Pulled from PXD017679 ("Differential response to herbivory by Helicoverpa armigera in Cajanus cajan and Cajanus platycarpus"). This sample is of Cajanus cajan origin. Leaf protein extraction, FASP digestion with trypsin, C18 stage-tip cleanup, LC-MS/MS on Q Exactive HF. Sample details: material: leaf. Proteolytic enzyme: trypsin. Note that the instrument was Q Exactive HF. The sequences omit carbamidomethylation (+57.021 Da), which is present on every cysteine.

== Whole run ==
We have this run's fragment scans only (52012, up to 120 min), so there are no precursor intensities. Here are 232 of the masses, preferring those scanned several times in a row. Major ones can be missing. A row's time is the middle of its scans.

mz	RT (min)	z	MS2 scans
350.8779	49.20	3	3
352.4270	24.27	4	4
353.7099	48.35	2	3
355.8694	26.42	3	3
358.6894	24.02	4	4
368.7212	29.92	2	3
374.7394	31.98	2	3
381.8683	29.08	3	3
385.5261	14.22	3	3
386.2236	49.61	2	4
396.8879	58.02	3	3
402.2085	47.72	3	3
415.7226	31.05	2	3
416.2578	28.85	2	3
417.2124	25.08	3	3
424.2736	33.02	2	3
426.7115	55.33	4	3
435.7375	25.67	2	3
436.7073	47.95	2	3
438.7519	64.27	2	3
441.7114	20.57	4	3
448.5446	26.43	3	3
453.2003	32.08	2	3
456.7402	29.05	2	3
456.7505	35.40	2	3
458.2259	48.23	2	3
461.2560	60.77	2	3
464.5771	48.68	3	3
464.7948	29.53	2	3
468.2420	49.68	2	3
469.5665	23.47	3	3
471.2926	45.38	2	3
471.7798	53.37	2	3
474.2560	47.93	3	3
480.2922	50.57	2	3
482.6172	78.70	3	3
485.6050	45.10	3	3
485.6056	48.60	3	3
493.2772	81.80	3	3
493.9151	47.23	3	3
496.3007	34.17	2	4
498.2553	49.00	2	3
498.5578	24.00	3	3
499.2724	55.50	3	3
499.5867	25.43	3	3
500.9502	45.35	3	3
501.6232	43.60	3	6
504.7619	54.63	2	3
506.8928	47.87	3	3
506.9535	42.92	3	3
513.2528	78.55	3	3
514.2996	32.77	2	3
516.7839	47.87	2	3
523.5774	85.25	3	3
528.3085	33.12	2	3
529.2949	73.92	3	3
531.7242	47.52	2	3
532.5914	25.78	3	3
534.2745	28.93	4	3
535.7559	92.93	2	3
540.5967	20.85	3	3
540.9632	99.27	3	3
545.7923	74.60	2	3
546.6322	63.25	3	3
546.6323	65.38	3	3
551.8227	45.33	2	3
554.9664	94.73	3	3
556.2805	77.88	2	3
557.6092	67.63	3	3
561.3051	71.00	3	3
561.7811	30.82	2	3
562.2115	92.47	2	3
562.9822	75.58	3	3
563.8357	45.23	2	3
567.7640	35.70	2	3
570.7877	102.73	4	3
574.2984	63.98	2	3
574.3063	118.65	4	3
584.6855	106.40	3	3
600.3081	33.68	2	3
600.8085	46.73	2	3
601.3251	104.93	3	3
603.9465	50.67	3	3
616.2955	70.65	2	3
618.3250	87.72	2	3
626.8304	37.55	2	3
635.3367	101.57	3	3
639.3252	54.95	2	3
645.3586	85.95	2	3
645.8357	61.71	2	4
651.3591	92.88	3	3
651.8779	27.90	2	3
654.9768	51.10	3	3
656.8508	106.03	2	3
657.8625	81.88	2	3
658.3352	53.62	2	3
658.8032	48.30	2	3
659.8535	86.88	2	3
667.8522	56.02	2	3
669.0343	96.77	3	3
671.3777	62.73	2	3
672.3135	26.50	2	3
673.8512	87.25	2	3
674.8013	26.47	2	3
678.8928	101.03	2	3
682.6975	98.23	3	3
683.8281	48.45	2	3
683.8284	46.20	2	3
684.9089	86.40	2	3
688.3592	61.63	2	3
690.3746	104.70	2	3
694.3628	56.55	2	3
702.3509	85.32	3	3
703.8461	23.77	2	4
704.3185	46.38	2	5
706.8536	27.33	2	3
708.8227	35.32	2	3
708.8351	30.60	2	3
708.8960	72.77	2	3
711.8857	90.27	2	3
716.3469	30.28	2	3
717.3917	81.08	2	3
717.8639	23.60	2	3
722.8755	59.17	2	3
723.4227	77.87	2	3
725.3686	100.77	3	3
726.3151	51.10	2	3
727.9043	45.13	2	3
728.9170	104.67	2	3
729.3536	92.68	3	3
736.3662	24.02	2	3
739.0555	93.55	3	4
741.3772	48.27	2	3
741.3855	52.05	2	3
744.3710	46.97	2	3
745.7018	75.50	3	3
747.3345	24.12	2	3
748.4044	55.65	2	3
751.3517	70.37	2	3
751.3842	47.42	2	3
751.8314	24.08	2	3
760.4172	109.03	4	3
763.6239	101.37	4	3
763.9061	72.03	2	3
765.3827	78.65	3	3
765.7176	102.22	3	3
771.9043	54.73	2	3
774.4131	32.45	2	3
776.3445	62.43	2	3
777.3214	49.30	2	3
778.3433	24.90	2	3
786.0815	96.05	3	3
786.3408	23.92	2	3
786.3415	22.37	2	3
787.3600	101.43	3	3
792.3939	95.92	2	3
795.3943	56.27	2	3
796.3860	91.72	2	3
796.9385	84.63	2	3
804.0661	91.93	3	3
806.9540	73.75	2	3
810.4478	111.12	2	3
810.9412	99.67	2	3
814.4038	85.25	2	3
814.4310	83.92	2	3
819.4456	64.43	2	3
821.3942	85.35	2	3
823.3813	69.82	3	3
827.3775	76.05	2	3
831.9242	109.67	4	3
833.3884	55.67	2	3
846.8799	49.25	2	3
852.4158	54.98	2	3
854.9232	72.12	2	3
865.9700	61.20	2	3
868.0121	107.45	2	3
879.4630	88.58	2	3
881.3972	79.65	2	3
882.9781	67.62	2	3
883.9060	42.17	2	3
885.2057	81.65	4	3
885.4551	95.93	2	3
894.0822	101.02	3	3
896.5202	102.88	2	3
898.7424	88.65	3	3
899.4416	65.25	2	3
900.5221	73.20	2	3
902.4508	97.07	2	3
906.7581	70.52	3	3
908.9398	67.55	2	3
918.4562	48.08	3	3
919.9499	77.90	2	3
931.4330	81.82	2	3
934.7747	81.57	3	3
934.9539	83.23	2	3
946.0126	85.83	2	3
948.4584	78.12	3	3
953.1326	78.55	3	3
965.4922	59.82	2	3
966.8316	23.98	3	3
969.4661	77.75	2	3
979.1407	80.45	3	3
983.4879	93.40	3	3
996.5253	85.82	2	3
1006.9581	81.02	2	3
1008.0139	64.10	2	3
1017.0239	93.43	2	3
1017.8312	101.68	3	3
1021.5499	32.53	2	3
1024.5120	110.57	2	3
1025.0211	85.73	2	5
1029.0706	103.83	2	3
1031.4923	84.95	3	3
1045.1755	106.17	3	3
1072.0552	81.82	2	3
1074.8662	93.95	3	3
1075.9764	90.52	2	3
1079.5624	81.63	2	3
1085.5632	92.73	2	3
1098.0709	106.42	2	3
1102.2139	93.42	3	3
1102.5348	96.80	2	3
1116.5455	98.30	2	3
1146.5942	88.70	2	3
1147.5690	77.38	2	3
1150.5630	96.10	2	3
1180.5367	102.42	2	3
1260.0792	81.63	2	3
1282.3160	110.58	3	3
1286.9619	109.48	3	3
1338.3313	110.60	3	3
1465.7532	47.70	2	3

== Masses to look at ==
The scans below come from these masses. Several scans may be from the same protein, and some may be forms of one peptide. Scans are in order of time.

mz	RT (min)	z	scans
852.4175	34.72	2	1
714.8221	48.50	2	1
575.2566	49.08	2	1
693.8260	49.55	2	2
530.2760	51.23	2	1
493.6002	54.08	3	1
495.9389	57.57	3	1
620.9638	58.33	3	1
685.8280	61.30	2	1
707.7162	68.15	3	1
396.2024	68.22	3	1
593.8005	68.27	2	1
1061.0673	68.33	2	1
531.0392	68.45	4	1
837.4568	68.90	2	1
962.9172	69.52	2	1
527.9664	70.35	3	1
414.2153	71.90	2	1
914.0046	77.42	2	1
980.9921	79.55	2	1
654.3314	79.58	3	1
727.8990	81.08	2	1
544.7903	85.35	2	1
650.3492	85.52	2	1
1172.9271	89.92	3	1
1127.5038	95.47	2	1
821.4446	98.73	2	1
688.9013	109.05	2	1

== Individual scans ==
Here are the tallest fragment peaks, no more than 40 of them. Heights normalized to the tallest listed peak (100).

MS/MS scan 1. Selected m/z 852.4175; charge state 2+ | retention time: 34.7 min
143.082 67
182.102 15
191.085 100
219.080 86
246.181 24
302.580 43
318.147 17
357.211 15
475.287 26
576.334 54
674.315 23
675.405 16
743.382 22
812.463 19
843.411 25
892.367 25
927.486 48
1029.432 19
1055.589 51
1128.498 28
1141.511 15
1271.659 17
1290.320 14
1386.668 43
First choice: SMVDSEKDHVTTQVK
Conf.: 99%
Peaks accounted for:
mz,ion
246.181,y2
475.287,y4
576.334,y5
675.405,y6
812.463,y7
927.486,y8
1055.589,y9
1271.659,y11
743.382,y13^2+
219.080,b2
318.147,b3
892.367,b8
1029.432,b9
1128.498,b10
357.211,y3-NH3
191.085,a2
843.411,p-H2O^2+

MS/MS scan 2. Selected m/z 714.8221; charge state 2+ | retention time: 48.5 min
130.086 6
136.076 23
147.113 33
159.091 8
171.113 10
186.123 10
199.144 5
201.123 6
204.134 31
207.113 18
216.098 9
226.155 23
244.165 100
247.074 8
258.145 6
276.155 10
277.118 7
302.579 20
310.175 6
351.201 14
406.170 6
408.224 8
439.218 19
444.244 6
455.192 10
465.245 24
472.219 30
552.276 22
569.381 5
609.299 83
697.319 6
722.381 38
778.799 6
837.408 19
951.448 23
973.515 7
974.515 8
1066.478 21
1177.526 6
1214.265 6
First choice: FSQDNDIGSGGFGK
Conf.: 99%
Peaks accounted for:
mz,ion
147.113,y1
204.134,y2
351.201,y3
408.224,y4
465.245,y5
552.276,y6
609.299,y7
722.381,y8
837.408,y9
951.448,y10
1066.478,y11
130.086,y1-NH3
186.123,y2-H2O
207.113,a2
171.113,int(IG)
216.098,int(SQ)
258.145,int(IGS)

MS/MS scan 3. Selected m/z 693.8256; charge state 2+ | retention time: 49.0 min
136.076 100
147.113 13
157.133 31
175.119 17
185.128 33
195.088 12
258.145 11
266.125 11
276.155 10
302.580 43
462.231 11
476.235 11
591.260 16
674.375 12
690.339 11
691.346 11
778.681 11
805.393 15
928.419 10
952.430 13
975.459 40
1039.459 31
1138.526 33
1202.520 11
First choice: IAYSM[Oxidation]ITDAEEK
Conf.: 99%
Peaks accounted for:
mz,ion
147.113,y1
276.155,y2
476.235,y4
591.260,y5
805.393,y7
952.430,y8
1039.459,y9
1202.520,y10
185.128,b2
258.145,y2-H2O
975.459,y9-CH4SO
1138.526,y10-CH4SO
157.133,a2
136.076,imm. Y

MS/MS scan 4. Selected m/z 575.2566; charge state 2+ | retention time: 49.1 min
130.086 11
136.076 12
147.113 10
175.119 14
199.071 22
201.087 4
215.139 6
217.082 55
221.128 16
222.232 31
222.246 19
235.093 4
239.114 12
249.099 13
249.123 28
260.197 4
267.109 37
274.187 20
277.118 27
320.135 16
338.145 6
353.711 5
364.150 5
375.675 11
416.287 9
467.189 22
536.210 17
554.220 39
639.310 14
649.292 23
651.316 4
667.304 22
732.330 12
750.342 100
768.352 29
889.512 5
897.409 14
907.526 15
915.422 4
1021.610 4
First choice: HEAESLTFES
Conf.: 99%
Peaks accounted for:
mz,ion
235.093,y2
267.109,b2
338.145,b3
467.189,b4
554.220,b5
667.304,b6
768.352,b7
915.422,b8
217.082,y2-H2O
364.150,y3-H2O
249.099,b2-H2O
320.135,b3-H2O
536.210,b5-H2O
649.292,b6-H2O
750.342,b7-H2O
375.675,b7-H2O^2+
897.409,b8-H2O
239.114,a2
639.310,a6
201.087,int(EA)
215.139,int(LT)
221.128,int(TF-CO)
249.123,int(TF)
277.118,int(FE)

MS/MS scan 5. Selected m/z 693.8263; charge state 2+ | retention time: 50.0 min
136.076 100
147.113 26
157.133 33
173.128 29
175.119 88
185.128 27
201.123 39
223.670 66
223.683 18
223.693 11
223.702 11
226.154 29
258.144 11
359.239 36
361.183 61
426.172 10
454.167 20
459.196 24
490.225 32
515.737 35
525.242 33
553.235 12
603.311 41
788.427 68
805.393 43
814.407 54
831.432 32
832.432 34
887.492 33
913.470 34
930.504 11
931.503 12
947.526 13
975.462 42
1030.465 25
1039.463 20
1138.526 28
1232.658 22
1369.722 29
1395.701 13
Same precursor as scan 3. The peaks in common include that scan's b2, y1, y7 and y9.
First choice: IAYSM[Oxidation]ITDAEEK
Conf.: 90%
Peaks accounted for:
mz,ion
147.113,y1
805.393,y7
1039.463,y9
185.128,b2
258.144,y2-H2O
975.462,y9-CH4SO
1138.526,y10-CH4SO
157.133,a2
136.076,imm. Y

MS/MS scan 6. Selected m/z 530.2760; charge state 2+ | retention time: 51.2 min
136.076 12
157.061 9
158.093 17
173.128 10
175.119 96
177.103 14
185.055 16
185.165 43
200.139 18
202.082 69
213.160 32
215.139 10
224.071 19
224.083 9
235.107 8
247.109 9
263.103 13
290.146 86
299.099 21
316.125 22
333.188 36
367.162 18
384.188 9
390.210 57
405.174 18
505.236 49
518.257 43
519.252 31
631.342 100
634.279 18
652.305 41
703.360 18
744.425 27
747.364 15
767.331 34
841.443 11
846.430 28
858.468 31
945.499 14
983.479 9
First choice: SNNILLDDR
Conf.: 99%
Peaks accounted for:
mz,ion
175.119,y1
290.146,y2
405.174,y3
518.257,y4
631.342,y5
744.425,y6
858.468,y7
202.082,b2
316.125,b3
158.093,y1-NH3
841.443,y7-NH3
185.055,b2-NH3
299.099,b3-NH3
Another precursor seems to contribute: VIVLDADGTR (2+, m/z 529.80): b2 213.160, y3 333.188, y5 519.252, y6 634.279, y7 747.364, y8 846.430

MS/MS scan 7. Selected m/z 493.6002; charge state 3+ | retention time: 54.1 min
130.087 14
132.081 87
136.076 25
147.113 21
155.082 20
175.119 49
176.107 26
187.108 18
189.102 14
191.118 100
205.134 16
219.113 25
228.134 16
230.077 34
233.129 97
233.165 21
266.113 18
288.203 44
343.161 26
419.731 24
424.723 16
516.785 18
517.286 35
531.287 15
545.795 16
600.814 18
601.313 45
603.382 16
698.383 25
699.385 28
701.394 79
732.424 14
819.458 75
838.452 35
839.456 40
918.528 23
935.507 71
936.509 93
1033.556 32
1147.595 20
First choice: no reliable match

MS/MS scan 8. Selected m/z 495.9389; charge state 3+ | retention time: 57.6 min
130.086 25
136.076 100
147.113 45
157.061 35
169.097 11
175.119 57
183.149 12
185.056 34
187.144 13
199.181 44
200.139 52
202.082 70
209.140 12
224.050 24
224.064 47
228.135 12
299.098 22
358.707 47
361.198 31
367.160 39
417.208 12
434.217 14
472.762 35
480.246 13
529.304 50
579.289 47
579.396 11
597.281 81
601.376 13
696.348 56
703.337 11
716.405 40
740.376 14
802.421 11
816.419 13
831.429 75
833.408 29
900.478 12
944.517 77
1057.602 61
Relative to scan 6, this peptide measures about 426.26 Da heavier. The peaks in common include that scan's b2. Shifted by that mass: that scan's y1 to 601.376 (y5 here), y2 to 716.405 (y6 here), y3 to 831.429 (y7 here), y4 to 944.517 (y8 here), y5 to 1057.602 (y9 here).
First choice: SNNILLDDRLNAK
Conf.: 99%
Peaks accounted for:
mz,ion
147.113,y1
601.376,y5
716.405,y6
358.707,y6^2+
831.429,y7
944.517,y8
472.762,y8^2+
1057.602,y9
529.304,y9^2+
202.082,b2
130.086,y1-NH3
200.139,y2-H2O
185.056,b2-NH3
299.098,b3-NH3
228.135,int(NI)

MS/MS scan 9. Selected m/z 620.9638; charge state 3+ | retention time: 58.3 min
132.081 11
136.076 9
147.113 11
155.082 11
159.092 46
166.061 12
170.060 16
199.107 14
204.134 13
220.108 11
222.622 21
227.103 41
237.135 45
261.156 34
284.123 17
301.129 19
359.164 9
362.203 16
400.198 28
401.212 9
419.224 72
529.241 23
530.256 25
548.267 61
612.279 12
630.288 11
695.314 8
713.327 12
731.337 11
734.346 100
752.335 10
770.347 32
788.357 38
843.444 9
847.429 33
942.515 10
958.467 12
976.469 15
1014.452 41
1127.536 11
First choice: VHYETTGPEIWEGTGGK
Conf.: 99%
Peaks accounted for:
mz,ion
147.113,y1
204.134,y2
261.156,y3
362.203,y4
419.224,y5
548.267,y6
734.346,y7
847.429,y8
976.469,y9
237.135,b2
400.198,b3
529.241,b4
630.288,b5
731.337,b6
788.357,b7
1014.452,b9
1127.536,b10
401.212,y5-H2O
530.256,y6-H2O
359.164,y7-NH3^2+
958.467,y9-H2O
612.279,b5-H2O
713.327,b6-H2O
770.347,b7-H2O
155.082,int(GP)
199.107,int(PE-CO)
227.103,int(PE)
284.123,int(GPE)
301.129,int(HY)
136.076,imm. Y
159.092,imm. W

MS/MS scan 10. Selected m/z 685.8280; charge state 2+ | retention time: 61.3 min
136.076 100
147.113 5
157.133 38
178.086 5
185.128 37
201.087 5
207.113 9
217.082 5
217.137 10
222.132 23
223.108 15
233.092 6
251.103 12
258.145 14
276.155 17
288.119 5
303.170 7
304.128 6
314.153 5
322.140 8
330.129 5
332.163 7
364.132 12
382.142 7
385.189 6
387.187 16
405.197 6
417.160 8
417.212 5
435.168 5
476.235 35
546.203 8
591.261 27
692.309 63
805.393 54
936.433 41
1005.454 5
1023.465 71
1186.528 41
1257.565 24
Against scan 3, the neutral mass is about 16.00 Da lighter. Recurring here: that scan's b2, y1, y2, y4, y5 and y7. Shifted by that mass: scan 3's y8 to 936.433, y9 to 1023.465, y10 to 1186.528.
First choice: IAYSMITDAEEK
Conf.: 99%
Peaks accounted for:
mz,ion
147.113,y1
276.155,y2
405.197,y3
476.235,y4
591.261,y5
692.309,y6
805.393,y7
936.433,y8
1023.465,y9
1186.528,y10
1257.565,y11
185.128,b2
258.145,y2-H2O
387.187,y3-H2O
1005.454,y9-H2O
417.212,b4-H2O
157.133,a2
201.087,int(AE)
217.082,int(TD)
223.108,int(YS-CO)
233.092,int(YS-H2O)
251.103,int(YS)
288.119,int(TDA)
304.128,int(AYS-H2O)
314.153,int(SMI-H2O)
322.140,int(AYS)
330.129,int(AEE)
332.163,int(SMI)
364.132,int(YSM-H2O)
382.142,int(YSM)
417.160,int(TDAE)
136.076,imm. Y

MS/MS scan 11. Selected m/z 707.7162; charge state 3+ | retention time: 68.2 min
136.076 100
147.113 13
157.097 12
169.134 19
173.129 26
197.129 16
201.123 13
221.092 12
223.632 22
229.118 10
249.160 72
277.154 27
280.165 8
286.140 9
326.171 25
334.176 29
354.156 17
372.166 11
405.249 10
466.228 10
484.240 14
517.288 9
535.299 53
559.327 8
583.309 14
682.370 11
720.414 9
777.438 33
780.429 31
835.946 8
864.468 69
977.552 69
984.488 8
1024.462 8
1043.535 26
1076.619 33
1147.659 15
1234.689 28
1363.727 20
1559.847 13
First choice: LYGVEPVESAVLSGGKPGPHK
Conf.: 99%
Peaks accounted for:
mz,ion
147.113,y1
535.299,y5
720.414,y7
777.438,y8
864.468,y9
977.552,y10
1076.619,y11
1147.659,y12
1234.689,y13
1363.727,y14
682.370,y14^2+
1559.847,y16
780.429,y16^2+
277.154,b2
334.176,b3
835.946,y17-H2O^2+
249.160,a2
157.097,int(GV)
169.134,int(PV-CO)
173.129,int(LS-CO)
197.129,int(PV)
201.123,int(LS)
221.092,int(YG)
229.118,int(VE)
286.140,int(GVE)
326.171,int(VEP)
484.240,int(PVESA)
583.309,int(PVESAV)
136.076,imm. Y

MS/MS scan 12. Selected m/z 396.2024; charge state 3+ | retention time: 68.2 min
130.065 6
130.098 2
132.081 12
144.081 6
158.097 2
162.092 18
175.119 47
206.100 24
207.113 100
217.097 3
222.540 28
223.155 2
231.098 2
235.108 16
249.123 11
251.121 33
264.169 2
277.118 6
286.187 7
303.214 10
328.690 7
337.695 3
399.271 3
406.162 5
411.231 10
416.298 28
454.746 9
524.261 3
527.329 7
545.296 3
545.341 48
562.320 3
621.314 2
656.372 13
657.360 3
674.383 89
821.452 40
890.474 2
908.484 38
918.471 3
First choice: MFSFEELKR
Conf.: 99%
Peaks accounted for:
mz,ion
175.119,y1
303.214,y2
416.298,y3
545.341,y4
674.383,y5
337.695,y5^2+
821.452,y6
411.231,y6^2+
908.484,y7
454.746,y7^2+
286.187,y2-NH3
399.271,y3-NH3
527.329,y4-H2O
264.169,y4-H2O^2+
656.372,y5-H2O
657.360,y5-NH3
328.690,y5-H2O^2+
890.474,y7-H2O
251.121,a2
207.113,int(FS-CO)
217.097,int(FS-H2O)
235.108,int(FS)
249.123,int(FE-CO)
277.118,int(FE)
406.162,int(FEE)

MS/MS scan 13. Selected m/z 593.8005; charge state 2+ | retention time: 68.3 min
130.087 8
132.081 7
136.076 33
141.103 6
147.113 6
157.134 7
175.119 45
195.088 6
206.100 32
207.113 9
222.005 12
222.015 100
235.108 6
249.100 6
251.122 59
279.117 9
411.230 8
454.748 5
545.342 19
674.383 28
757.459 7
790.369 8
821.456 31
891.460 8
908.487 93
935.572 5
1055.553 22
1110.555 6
Same neutral mass as scan 12, at another charge and at about the same time. Shared peaks include that scan's y1, y4, y5, y6, y6^2+, y7 and y7^2+.
First choice: MFSFEELKR
Conf.: 99%
Peaks accounted for:
mz,ion
175.119,y1
545.342,y4
674.383,y5
821.456,y6
411.230,y6^2+
908.487,y7
454.748,y7^2+
1055.553,y8
279.117,b2
891.460,y7-NH3
251.122,a2
207.113,int(FS-CO)
235.108,int(FS)

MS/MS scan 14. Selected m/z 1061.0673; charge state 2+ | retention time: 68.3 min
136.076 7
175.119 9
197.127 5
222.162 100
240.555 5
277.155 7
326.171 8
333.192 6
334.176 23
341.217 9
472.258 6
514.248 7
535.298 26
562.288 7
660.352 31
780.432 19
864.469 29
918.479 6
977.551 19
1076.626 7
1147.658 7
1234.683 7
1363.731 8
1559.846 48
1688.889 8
Same neutral mass as scan 11, in a different charge state and at about the same time. Recurring here: scan 11's y9, y10, y11, y12, y13, y14, y16 and y16^2+.
First choice: LYGVEPVESAVLSGGKPGPHK
Conf.: 99%
Peaks accounted for:
mz,ion
535.298,y5
864.469,y9
977.551,y10
1076.626,y11
1147.658,y12
1234.683,y13
1363.731,y14
1559.846,y16
780.432,y16^2+
1688.889,y17
277.155,b2
334.176,b3
562.288,b5
197.127,int(PV)
326.171,int(VEP)
136.076,imm. Y

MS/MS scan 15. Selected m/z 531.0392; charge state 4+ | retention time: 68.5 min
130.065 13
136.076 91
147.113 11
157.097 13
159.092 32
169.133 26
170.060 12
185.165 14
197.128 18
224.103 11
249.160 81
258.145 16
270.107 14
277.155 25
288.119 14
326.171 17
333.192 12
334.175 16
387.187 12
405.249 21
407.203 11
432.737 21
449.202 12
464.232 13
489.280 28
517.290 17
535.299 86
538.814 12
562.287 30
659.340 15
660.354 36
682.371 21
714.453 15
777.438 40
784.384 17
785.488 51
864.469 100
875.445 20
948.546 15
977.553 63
The same neutral mass as scan 11, at another charge and at about the same time. Shared peaks include that scan's b2, b3, y1, y5, y8, y9, y10 and y14^2+.
First choice: LYGVEPVESAVLSGGKPGPHK
Conf.: 99%
Peaks accounted for:
mz,ion
147.113,y1
535.299,y5
777.438,y8
864.469,y9
432.737,y9^2+
977.553,y10
489.280,y10^2+
538.814,y11^2+
682.371,y14^2+
277.155,b2
334.175,b3
562.287,b5
659.340,b6
249.160,a2
157.097,int(GV)
169.133,int(PV-CO)
197.128,int(PV)
258.145,int(SAV)
270.107,int(ESA-H2O)
288.119,int(ESA)
326.171,int(VEP)
387.187,int(VESA)
449.202,int(YGVE)
136.076,imm. Y

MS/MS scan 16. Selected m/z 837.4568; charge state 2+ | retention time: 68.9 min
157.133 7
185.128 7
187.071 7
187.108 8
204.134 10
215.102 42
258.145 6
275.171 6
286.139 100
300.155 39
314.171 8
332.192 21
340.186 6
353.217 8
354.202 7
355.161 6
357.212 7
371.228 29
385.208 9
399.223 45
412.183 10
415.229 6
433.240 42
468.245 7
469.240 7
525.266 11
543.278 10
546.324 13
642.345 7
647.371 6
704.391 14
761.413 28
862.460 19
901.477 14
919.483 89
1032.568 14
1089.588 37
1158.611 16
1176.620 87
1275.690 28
First choice: VDALVSGIGTGGTITGAGK
Conf.: 99%
Peaks accounted for:
mz,ion
204.134,y2
275.171,y3
332.192,y4
433.240,y5
546.324,y6
647.371,y7
704.391,y8
761.413,y9
862.460,y10
919.483,y11
1032.568,y12
1089.588,y13
1176.620,y14
1275.690,y15
215.102,b2
286.139,b3
399.223,b4
642.345,b7
415.229,y5-H2O
901.477,y11-H2O
1158.611,y14-H2O
187.108,a2
258.145,a3
371.228,a4
157.133,int(AL-CO)
185.128,int(AL)
187.071,int(DA)
300.155,int(DAL)
357.212,int(LVSG)

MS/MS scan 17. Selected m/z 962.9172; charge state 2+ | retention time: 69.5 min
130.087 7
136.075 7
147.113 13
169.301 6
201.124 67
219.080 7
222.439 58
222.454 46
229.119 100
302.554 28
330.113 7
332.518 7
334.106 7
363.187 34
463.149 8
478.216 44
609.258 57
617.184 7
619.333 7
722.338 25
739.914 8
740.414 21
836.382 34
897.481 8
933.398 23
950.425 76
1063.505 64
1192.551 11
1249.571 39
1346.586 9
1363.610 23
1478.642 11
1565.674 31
First choice: VEMSDNGELNNLMDSEK
Conf.: 99%
Peaks accounted for:
mz,ion
147.113,y1
363.187,y3
478.216,y4
609.258,y5
722.338,y6
836.382,y7
950.425,y8
1063.505,y9
1192.551,y10
1249.571,y11
1363.610,y12
1478.642,y13
1565.674,y14
229.119,b2
130.087,y1-NH3
933.398,y8-NH3
1346.586,y12-NH3
201.124,a2
219.080,int(MS)
334.106,int(MSD)
463.149,int(EMSD)

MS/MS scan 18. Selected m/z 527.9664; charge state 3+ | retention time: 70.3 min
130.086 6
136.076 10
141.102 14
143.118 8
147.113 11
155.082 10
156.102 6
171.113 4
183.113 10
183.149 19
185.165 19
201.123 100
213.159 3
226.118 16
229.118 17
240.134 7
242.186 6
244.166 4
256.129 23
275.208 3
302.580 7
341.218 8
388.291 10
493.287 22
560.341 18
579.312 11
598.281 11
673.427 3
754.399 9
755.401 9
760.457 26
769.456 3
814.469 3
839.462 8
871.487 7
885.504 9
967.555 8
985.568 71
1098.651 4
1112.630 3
First choice: DLTGPLPQSIGDLKK
Conf.: 99%
Peaks accounted for:
mz,ion
147.113,y1
275.208,y2
388.291,y3
560.341,y5
673.427,y6
760.457,y7
985.568,y9
493.287,y9^2+
1098.651,y10
229.118,b2
130.086,y1-NH3
871.487,y8-NH3
967.555,y9-H2O
579.312,b6-H2O
201.123,a2
143.118,int(IG-CO)
155.082,int(GP)
171.113,int(IG)
226.118,int(PQ)
242.186,int(LK)
256.129,int(TGP)
598.281,int(PQSIGD)

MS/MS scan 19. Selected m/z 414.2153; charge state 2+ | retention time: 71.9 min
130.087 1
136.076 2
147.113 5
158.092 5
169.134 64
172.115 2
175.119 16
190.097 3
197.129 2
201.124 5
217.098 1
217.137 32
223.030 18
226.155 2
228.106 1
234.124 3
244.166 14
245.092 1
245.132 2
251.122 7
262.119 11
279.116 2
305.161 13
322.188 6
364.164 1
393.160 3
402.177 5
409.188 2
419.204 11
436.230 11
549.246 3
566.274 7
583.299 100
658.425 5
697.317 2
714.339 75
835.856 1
First choice: LMFGGFR
Conf.: 99%
Peaks accounted for:
mz,ion
175.119,y1
322.188,y2
436.230,y4
583.299,y5
714.339,y6
245.132,b2
158.092,y1-NH3
305.161,y2-NH3
419.204,y4-NH3
566.274,y5-NH3
697.317,y6-NH3
217.137,a2
251.122,int(MF-CO)
262.119,int(FGG)
279.116,int(MF)
393.160,int(MFGG)
409.188,int(FGGF)

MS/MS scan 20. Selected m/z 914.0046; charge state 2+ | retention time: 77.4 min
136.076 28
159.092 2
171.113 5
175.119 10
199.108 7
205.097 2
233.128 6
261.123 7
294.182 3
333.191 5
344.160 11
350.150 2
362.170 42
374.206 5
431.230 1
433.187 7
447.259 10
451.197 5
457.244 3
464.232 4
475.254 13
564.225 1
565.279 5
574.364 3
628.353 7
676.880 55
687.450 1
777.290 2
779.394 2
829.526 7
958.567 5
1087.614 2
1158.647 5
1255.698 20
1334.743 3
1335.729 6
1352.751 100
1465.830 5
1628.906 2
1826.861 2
First choice: no confident match

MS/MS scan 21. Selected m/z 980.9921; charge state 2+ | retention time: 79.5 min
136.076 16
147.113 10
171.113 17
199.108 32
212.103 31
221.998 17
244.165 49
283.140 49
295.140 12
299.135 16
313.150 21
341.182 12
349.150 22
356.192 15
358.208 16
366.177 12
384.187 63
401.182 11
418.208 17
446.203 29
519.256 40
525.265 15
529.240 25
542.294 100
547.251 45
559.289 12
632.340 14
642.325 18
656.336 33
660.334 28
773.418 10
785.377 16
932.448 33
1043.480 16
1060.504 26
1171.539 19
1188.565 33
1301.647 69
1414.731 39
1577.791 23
First choice: TPNAYILQQFENPSNPK
Conf.: 99%
Peaks accounted for:
mz,ion
147.113,y1
244.165,y2
358.208,y3
542.294,y5
656.336,y6
785.377,y7
932.448,y8
1060.504,y9
1188.565,y10
1301.647,y11
1414.731,y12
1577.791,y13
199.108,b2
313.150,b3
384.187,b4
547.251,b5
660.334,b6
773.418,b7
341.182,y3-NH3
525.265,y5-NH3
1043.480,y9-NH3
1171.539,y10-NH3
295.140,b3-H2O
366.177,b4-H2O
529.240,b5-H2O
642.325,b6-H2O
171.113,a2
356.192,a4
519.256,a5
632.340,a6
212.103,int(PN)
283.140,int(PNA)
299.135,int(NPS)
349.150,int(NAY)
446.203,int(PNAY)
559.289,int(PNAYI)
136.076,imm. Y

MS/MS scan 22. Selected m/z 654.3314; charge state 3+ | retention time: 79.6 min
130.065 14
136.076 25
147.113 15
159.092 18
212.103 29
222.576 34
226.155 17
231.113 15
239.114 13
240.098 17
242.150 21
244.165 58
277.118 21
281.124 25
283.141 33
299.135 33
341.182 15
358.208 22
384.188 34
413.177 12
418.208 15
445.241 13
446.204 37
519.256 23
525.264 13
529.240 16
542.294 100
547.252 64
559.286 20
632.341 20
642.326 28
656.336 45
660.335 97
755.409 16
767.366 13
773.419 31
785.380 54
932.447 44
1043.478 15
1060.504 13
The same neutral mass as scan 21, at another charge and at about the same time. Recurring here: scan 21's y1, y2, y3, y5, y6, y7, y8 and y9.
First choice: TPNAYILQQFENPSNPK
Conf.: 99%
Peaks accounted for:
mz,ion
147.113,y1
244.165,y2
358.208,y3
445.241,y4
542.294,y5
656.336,y6
785.380,y7
932.447,y8
1060.504,y9
384.188,b4
547.252,b5
660.335,b6
773.419,b7
226.155,y2-H2O
341.182,y3-NH3
525.264,y5-NH3
767.366,y7-H2O
1043.478,y9-NH3
529.240,b5-H2O
642.326,b6-H2O
755.409,b7-H2O
519.256,a5
632.341,a6
212.103,int(PN)
242.150,int(LQ)
277.118,int(FE)
281.124,int(NPS-H2O)
283.141,int(PNA)
299.135,int(NPS)
413.177,int(NPSN)
446.204,int(PNAY)
559.286,int(PNAYI)
136.076,imm. Y

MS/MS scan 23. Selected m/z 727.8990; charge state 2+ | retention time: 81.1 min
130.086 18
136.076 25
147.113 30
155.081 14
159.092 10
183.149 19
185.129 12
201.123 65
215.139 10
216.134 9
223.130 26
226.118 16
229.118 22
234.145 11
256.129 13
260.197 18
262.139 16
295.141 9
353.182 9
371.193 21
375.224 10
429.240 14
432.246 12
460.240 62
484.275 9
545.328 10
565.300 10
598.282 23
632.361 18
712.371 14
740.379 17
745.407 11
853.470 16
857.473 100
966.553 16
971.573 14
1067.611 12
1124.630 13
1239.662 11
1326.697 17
First choice: DLTGPLPQSIGDLK isolated at M+1
Conf.: 99%
Peaks accounted for:
mz,ion
147.113,y1
260.197,y2
375.224,y3
432.246,y4
545.328,y5
632.361,y6
857.473,y8
429.240,y8^2+
1067.611,y10
1124.630,y11
229.118,b2
130.086,y1-NH3
201.123,a2
155.081,int(GP)
215.139,int(LT)
226.118,int(PQ)
256.129,int(TGP)
598.282,int(PQSIGD)

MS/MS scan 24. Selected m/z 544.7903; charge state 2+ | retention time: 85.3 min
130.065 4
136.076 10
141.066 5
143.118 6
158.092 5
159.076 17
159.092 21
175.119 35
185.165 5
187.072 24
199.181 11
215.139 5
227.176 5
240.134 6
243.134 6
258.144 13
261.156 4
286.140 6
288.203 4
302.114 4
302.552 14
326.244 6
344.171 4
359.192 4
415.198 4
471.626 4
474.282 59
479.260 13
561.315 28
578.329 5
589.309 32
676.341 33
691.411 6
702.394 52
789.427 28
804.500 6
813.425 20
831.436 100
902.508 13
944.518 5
First choice: SGIELDWIR
Conf.: 99%
Peaks accounted for:
mz,ion
175.119,y1
288.203,y2
474.282,y3
589.309,y4
702.394,y5
831.436,y6
944.518,y7
258.144,b3
158.092,y1-NH3
813.425,y6-H2O
240.134,b3-H2O
215.139,int(IE-CO)
243.134,int(IE)
302.114,int(DW)
415.198,int(LDW)
159.092,imm. W
Another precursor seems to contribute: DAVLLVFANK (2+, m/z 545.32): b2 187.072, y2 261.156, b3 286.140, y4 479.260, y5 578.329, y6 691.411, y7 804.500

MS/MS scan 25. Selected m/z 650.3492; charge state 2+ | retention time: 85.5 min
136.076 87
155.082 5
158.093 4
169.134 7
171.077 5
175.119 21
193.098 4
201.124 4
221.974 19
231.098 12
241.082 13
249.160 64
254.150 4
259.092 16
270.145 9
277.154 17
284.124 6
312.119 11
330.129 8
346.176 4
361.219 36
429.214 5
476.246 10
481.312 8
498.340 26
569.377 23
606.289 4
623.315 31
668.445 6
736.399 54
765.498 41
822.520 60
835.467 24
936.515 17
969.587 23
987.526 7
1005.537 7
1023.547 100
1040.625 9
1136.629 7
First choice: YLSTVLFDSVR
Conf.: 99%
Peaks accounted for:
mz,ion
175.119,y1
361.219,y3
476.246,y4
623.315,y5
736.399,y6
835.467,y7
936.515,y8
1023.547,y9
1136.629,y10
277.154,b2
158.093,y1-NH3
606.289,y5-NH3
1005.537,y9-H2O
346.176,b3-H2O
249.160,a2
201.124,int(LS)
136.076,imm. Y

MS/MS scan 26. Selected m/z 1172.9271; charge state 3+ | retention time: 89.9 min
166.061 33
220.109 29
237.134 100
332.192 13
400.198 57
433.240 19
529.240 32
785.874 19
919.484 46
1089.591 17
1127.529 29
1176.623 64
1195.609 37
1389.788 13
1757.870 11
First choice: VHYETTGPEIWEGTGGKVDALVSGIGTGGTITGAGK isolated at M+1
Conf.: 90%
Peaks accounted for:
mz,ion
332.192,y4
433.240,y5
919.484,y11
1089.591,y13
1176.623,y14
237.134,b2
400.198,b3
529.240,b4
1127.529,b10

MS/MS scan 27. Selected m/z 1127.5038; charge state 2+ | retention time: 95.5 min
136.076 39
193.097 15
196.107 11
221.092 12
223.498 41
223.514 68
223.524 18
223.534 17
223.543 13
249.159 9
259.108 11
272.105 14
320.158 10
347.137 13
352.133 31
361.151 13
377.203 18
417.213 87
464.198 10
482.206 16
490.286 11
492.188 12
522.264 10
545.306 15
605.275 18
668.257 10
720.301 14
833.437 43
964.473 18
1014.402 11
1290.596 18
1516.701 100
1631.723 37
First choice: GTMGYLDPEYYMSQQLTEK
Conf.: 90%
Peaks accounted for:
mz,ion
377.203,y3
490.286,y4
833.437,y7
964.473,y8
1290.596,y10
1516.701,y12
1631.723,y13
347.137,b4
272.105,b3-H2O
492.188,b5-H2O
605.275,b6-H2O
720.301,b7-H2O
193.097,int(GY-CO)
221.092,int(GY)
352.133,int(MGY)
136.076,imm. Y

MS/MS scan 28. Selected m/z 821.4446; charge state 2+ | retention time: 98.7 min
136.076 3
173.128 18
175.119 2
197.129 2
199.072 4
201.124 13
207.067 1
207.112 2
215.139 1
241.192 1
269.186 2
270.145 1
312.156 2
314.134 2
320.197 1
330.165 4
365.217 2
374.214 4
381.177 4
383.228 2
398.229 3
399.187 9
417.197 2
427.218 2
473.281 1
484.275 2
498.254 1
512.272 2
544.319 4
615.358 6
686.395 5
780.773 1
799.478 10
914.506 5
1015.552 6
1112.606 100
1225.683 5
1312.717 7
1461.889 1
First choice: SLESLPTDLAAAVAAGR
Conf.: 99%
Peaks accounted for:
mz,ion
175.119,y1
374.214,y4
473.281,y5
544.319,y6
615.358,y7
686.395,y8
799.478,y9
914.506,y10
1015.552,y11
1112.606,y12
1225.683,y13
1312.717,y14
201.124,b2
330.165,b3
417.197,b4
312.156,b3-H2O
399.187,b4-H2O
512.272,b5-H2O
173.128,a2
314.134,int(PTD)
427.218,int(ESLP)
498.254,int(PTDLA)

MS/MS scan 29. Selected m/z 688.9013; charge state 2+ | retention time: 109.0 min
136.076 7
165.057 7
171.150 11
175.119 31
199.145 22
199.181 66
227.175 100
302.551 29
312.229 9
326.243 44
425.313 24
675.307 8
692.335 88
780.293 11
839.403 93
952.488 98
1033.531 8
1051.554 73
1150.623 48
First choice: LIVVIFPSFGER
Conf.: 99%
Peaks accounted for:
mz,ion
175.119,y1
692.335,y6
839.403,y7
952.488,y8
1051.554,y9
1150.623,y10
227.175,b2
326.243,b3
425.313,b4
675.307,y6-NH3
199.181,a2
171.150,int(VV-CO)
199.145,int(VV)
312.229,int(IVV)

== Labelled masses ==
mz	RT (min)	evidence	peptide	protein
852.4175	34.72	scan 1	SMVDSEKDHVTTQVK	non-specific serine/threonine protein kinase (A0A151SBJ9)
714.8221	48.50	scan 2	FSQDNDIGSGGFGK	non-specific serine/threonine protein kinase (A0A151SBJ9)
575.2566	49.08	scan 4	HEAESLTFES	Cysteine synthase (A0A151U6W7)
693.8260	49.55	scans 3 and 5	IAYSM[Oxidation]ITDAEEK	Cysteine synthase (A0A151U6W7)
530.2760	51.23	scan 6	SNNILLDDR	non-specific serine/threonine protein kinase (A0A151SBJ9)
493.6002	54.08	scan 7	no label	-
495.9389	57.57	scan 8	SNNILLDDRLNAK	non-specific serine/threonine protein kinase (A0A151SBJ9)
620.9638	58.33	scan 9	VHYETTGPEIWEGTGGK	Cysteine synthase (A0A151U6W7)
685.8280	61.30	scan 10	IAYSMITDAEEK	Cysteine synthase (A0A151U6W7)
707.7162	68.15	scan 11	LYGVEPVESAVLSGGKPGPHK	Cysteine synthase (A0A151U6W7)
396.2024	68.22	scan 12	MFSFEELKR	non-specific serine/threonine protein kinase (A0A151SBJ9)
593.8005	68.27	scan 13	MFSFEELKR	non-specific serine/threonine protein kinase (A0A151SBJ9)
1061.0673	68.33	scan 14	LYGVEPVESAVLSGGKPGPHK	Cysteine synthase (A0A151U6W7)
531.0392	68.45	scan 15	LYGVEPVESAVLSGGKPGPHK	Cysteine synthase (A0A151U6W7)
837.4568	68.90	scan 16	VDALVSGIGTGGTITGAGK	Cysteine synthase (A0A151U6W7)
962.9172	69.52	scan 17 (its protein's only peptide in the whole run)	VEMSDNGELNNLMDSEK	Glycine cleavage system H protein (A0A151SVU6) (rests on one peptide)
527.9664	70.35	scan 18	DLTGPLPQSIGDLKK	non-specific serine/threonine protein kinase (A0A151SBJ9)
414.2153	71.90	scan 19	LMFGGFR	Uncharacterized protein (A0A151SK99)
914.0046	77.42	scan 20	no label	-
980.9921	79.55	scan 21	TPNAYILQQFENPSNPK	Cysteine synthase (A0A151U6W7)
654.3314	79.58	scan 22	TPNAYILQQFENPSNPK	Cysteine synthase (A0A151U6W7)
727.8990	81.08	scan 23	DLTGPLPQSIGDLK isolated at M+1	non-specific serine/threonine protein kinase (A0A151SBJ9)
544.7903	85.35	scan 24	SGIELDWIR	non-specific serine/threonine protein kinase (A0A151SBJ9)
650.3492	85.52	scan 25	YLSTVLFDSVR	Cysteine synthase (A0A151U6W7)
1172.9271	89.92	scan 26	VHYETTGPEIWEGTGGKVDALVSGIGTGGTITGAGK isolated at M+1	Cysteine synthase (A0A151U6W7)
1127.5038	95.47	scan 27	GTMGYLDPEYYMSQQLTEK	non-specific serine/threonine protein kinase (A0A151SBJ9)
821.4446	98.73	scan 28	SLESLPTDLAAAVAAGR	Uncharacterized protein (A0A151SK99)
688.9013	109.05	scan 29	LIVVIFPSFGER	Cysteine synthase (A0A151U6W7)

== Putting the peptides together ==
- Scans 1, 2, 6, 8, 12, 13, 18, 23, 24 and 27: 9 peptides of non-specific serine/threonine protein kinase (KK1_026020, A0A151SBJ9). These scans cover residues 98-112, 619-627, 632-645, 721-729, 759-771 and 780-813 of its 955 residues.
- Scans 3, 4, 5, 9, 10, 11, 14, 15, 16, 21, 22, 25, 26 and 29: 9 peptides of Cysteine synthase (KK1_007720, A0A151U6W7). These scans cover residues 52-63, 142-194, 205-225 and 293-325 of its 325 residues.
- Scans 19 and 28: 2 peptides of Uncharacterized protein (KK1_001457, A0A151SK99). These scans cover residues 93-109 and 131-137 of its 365 residues.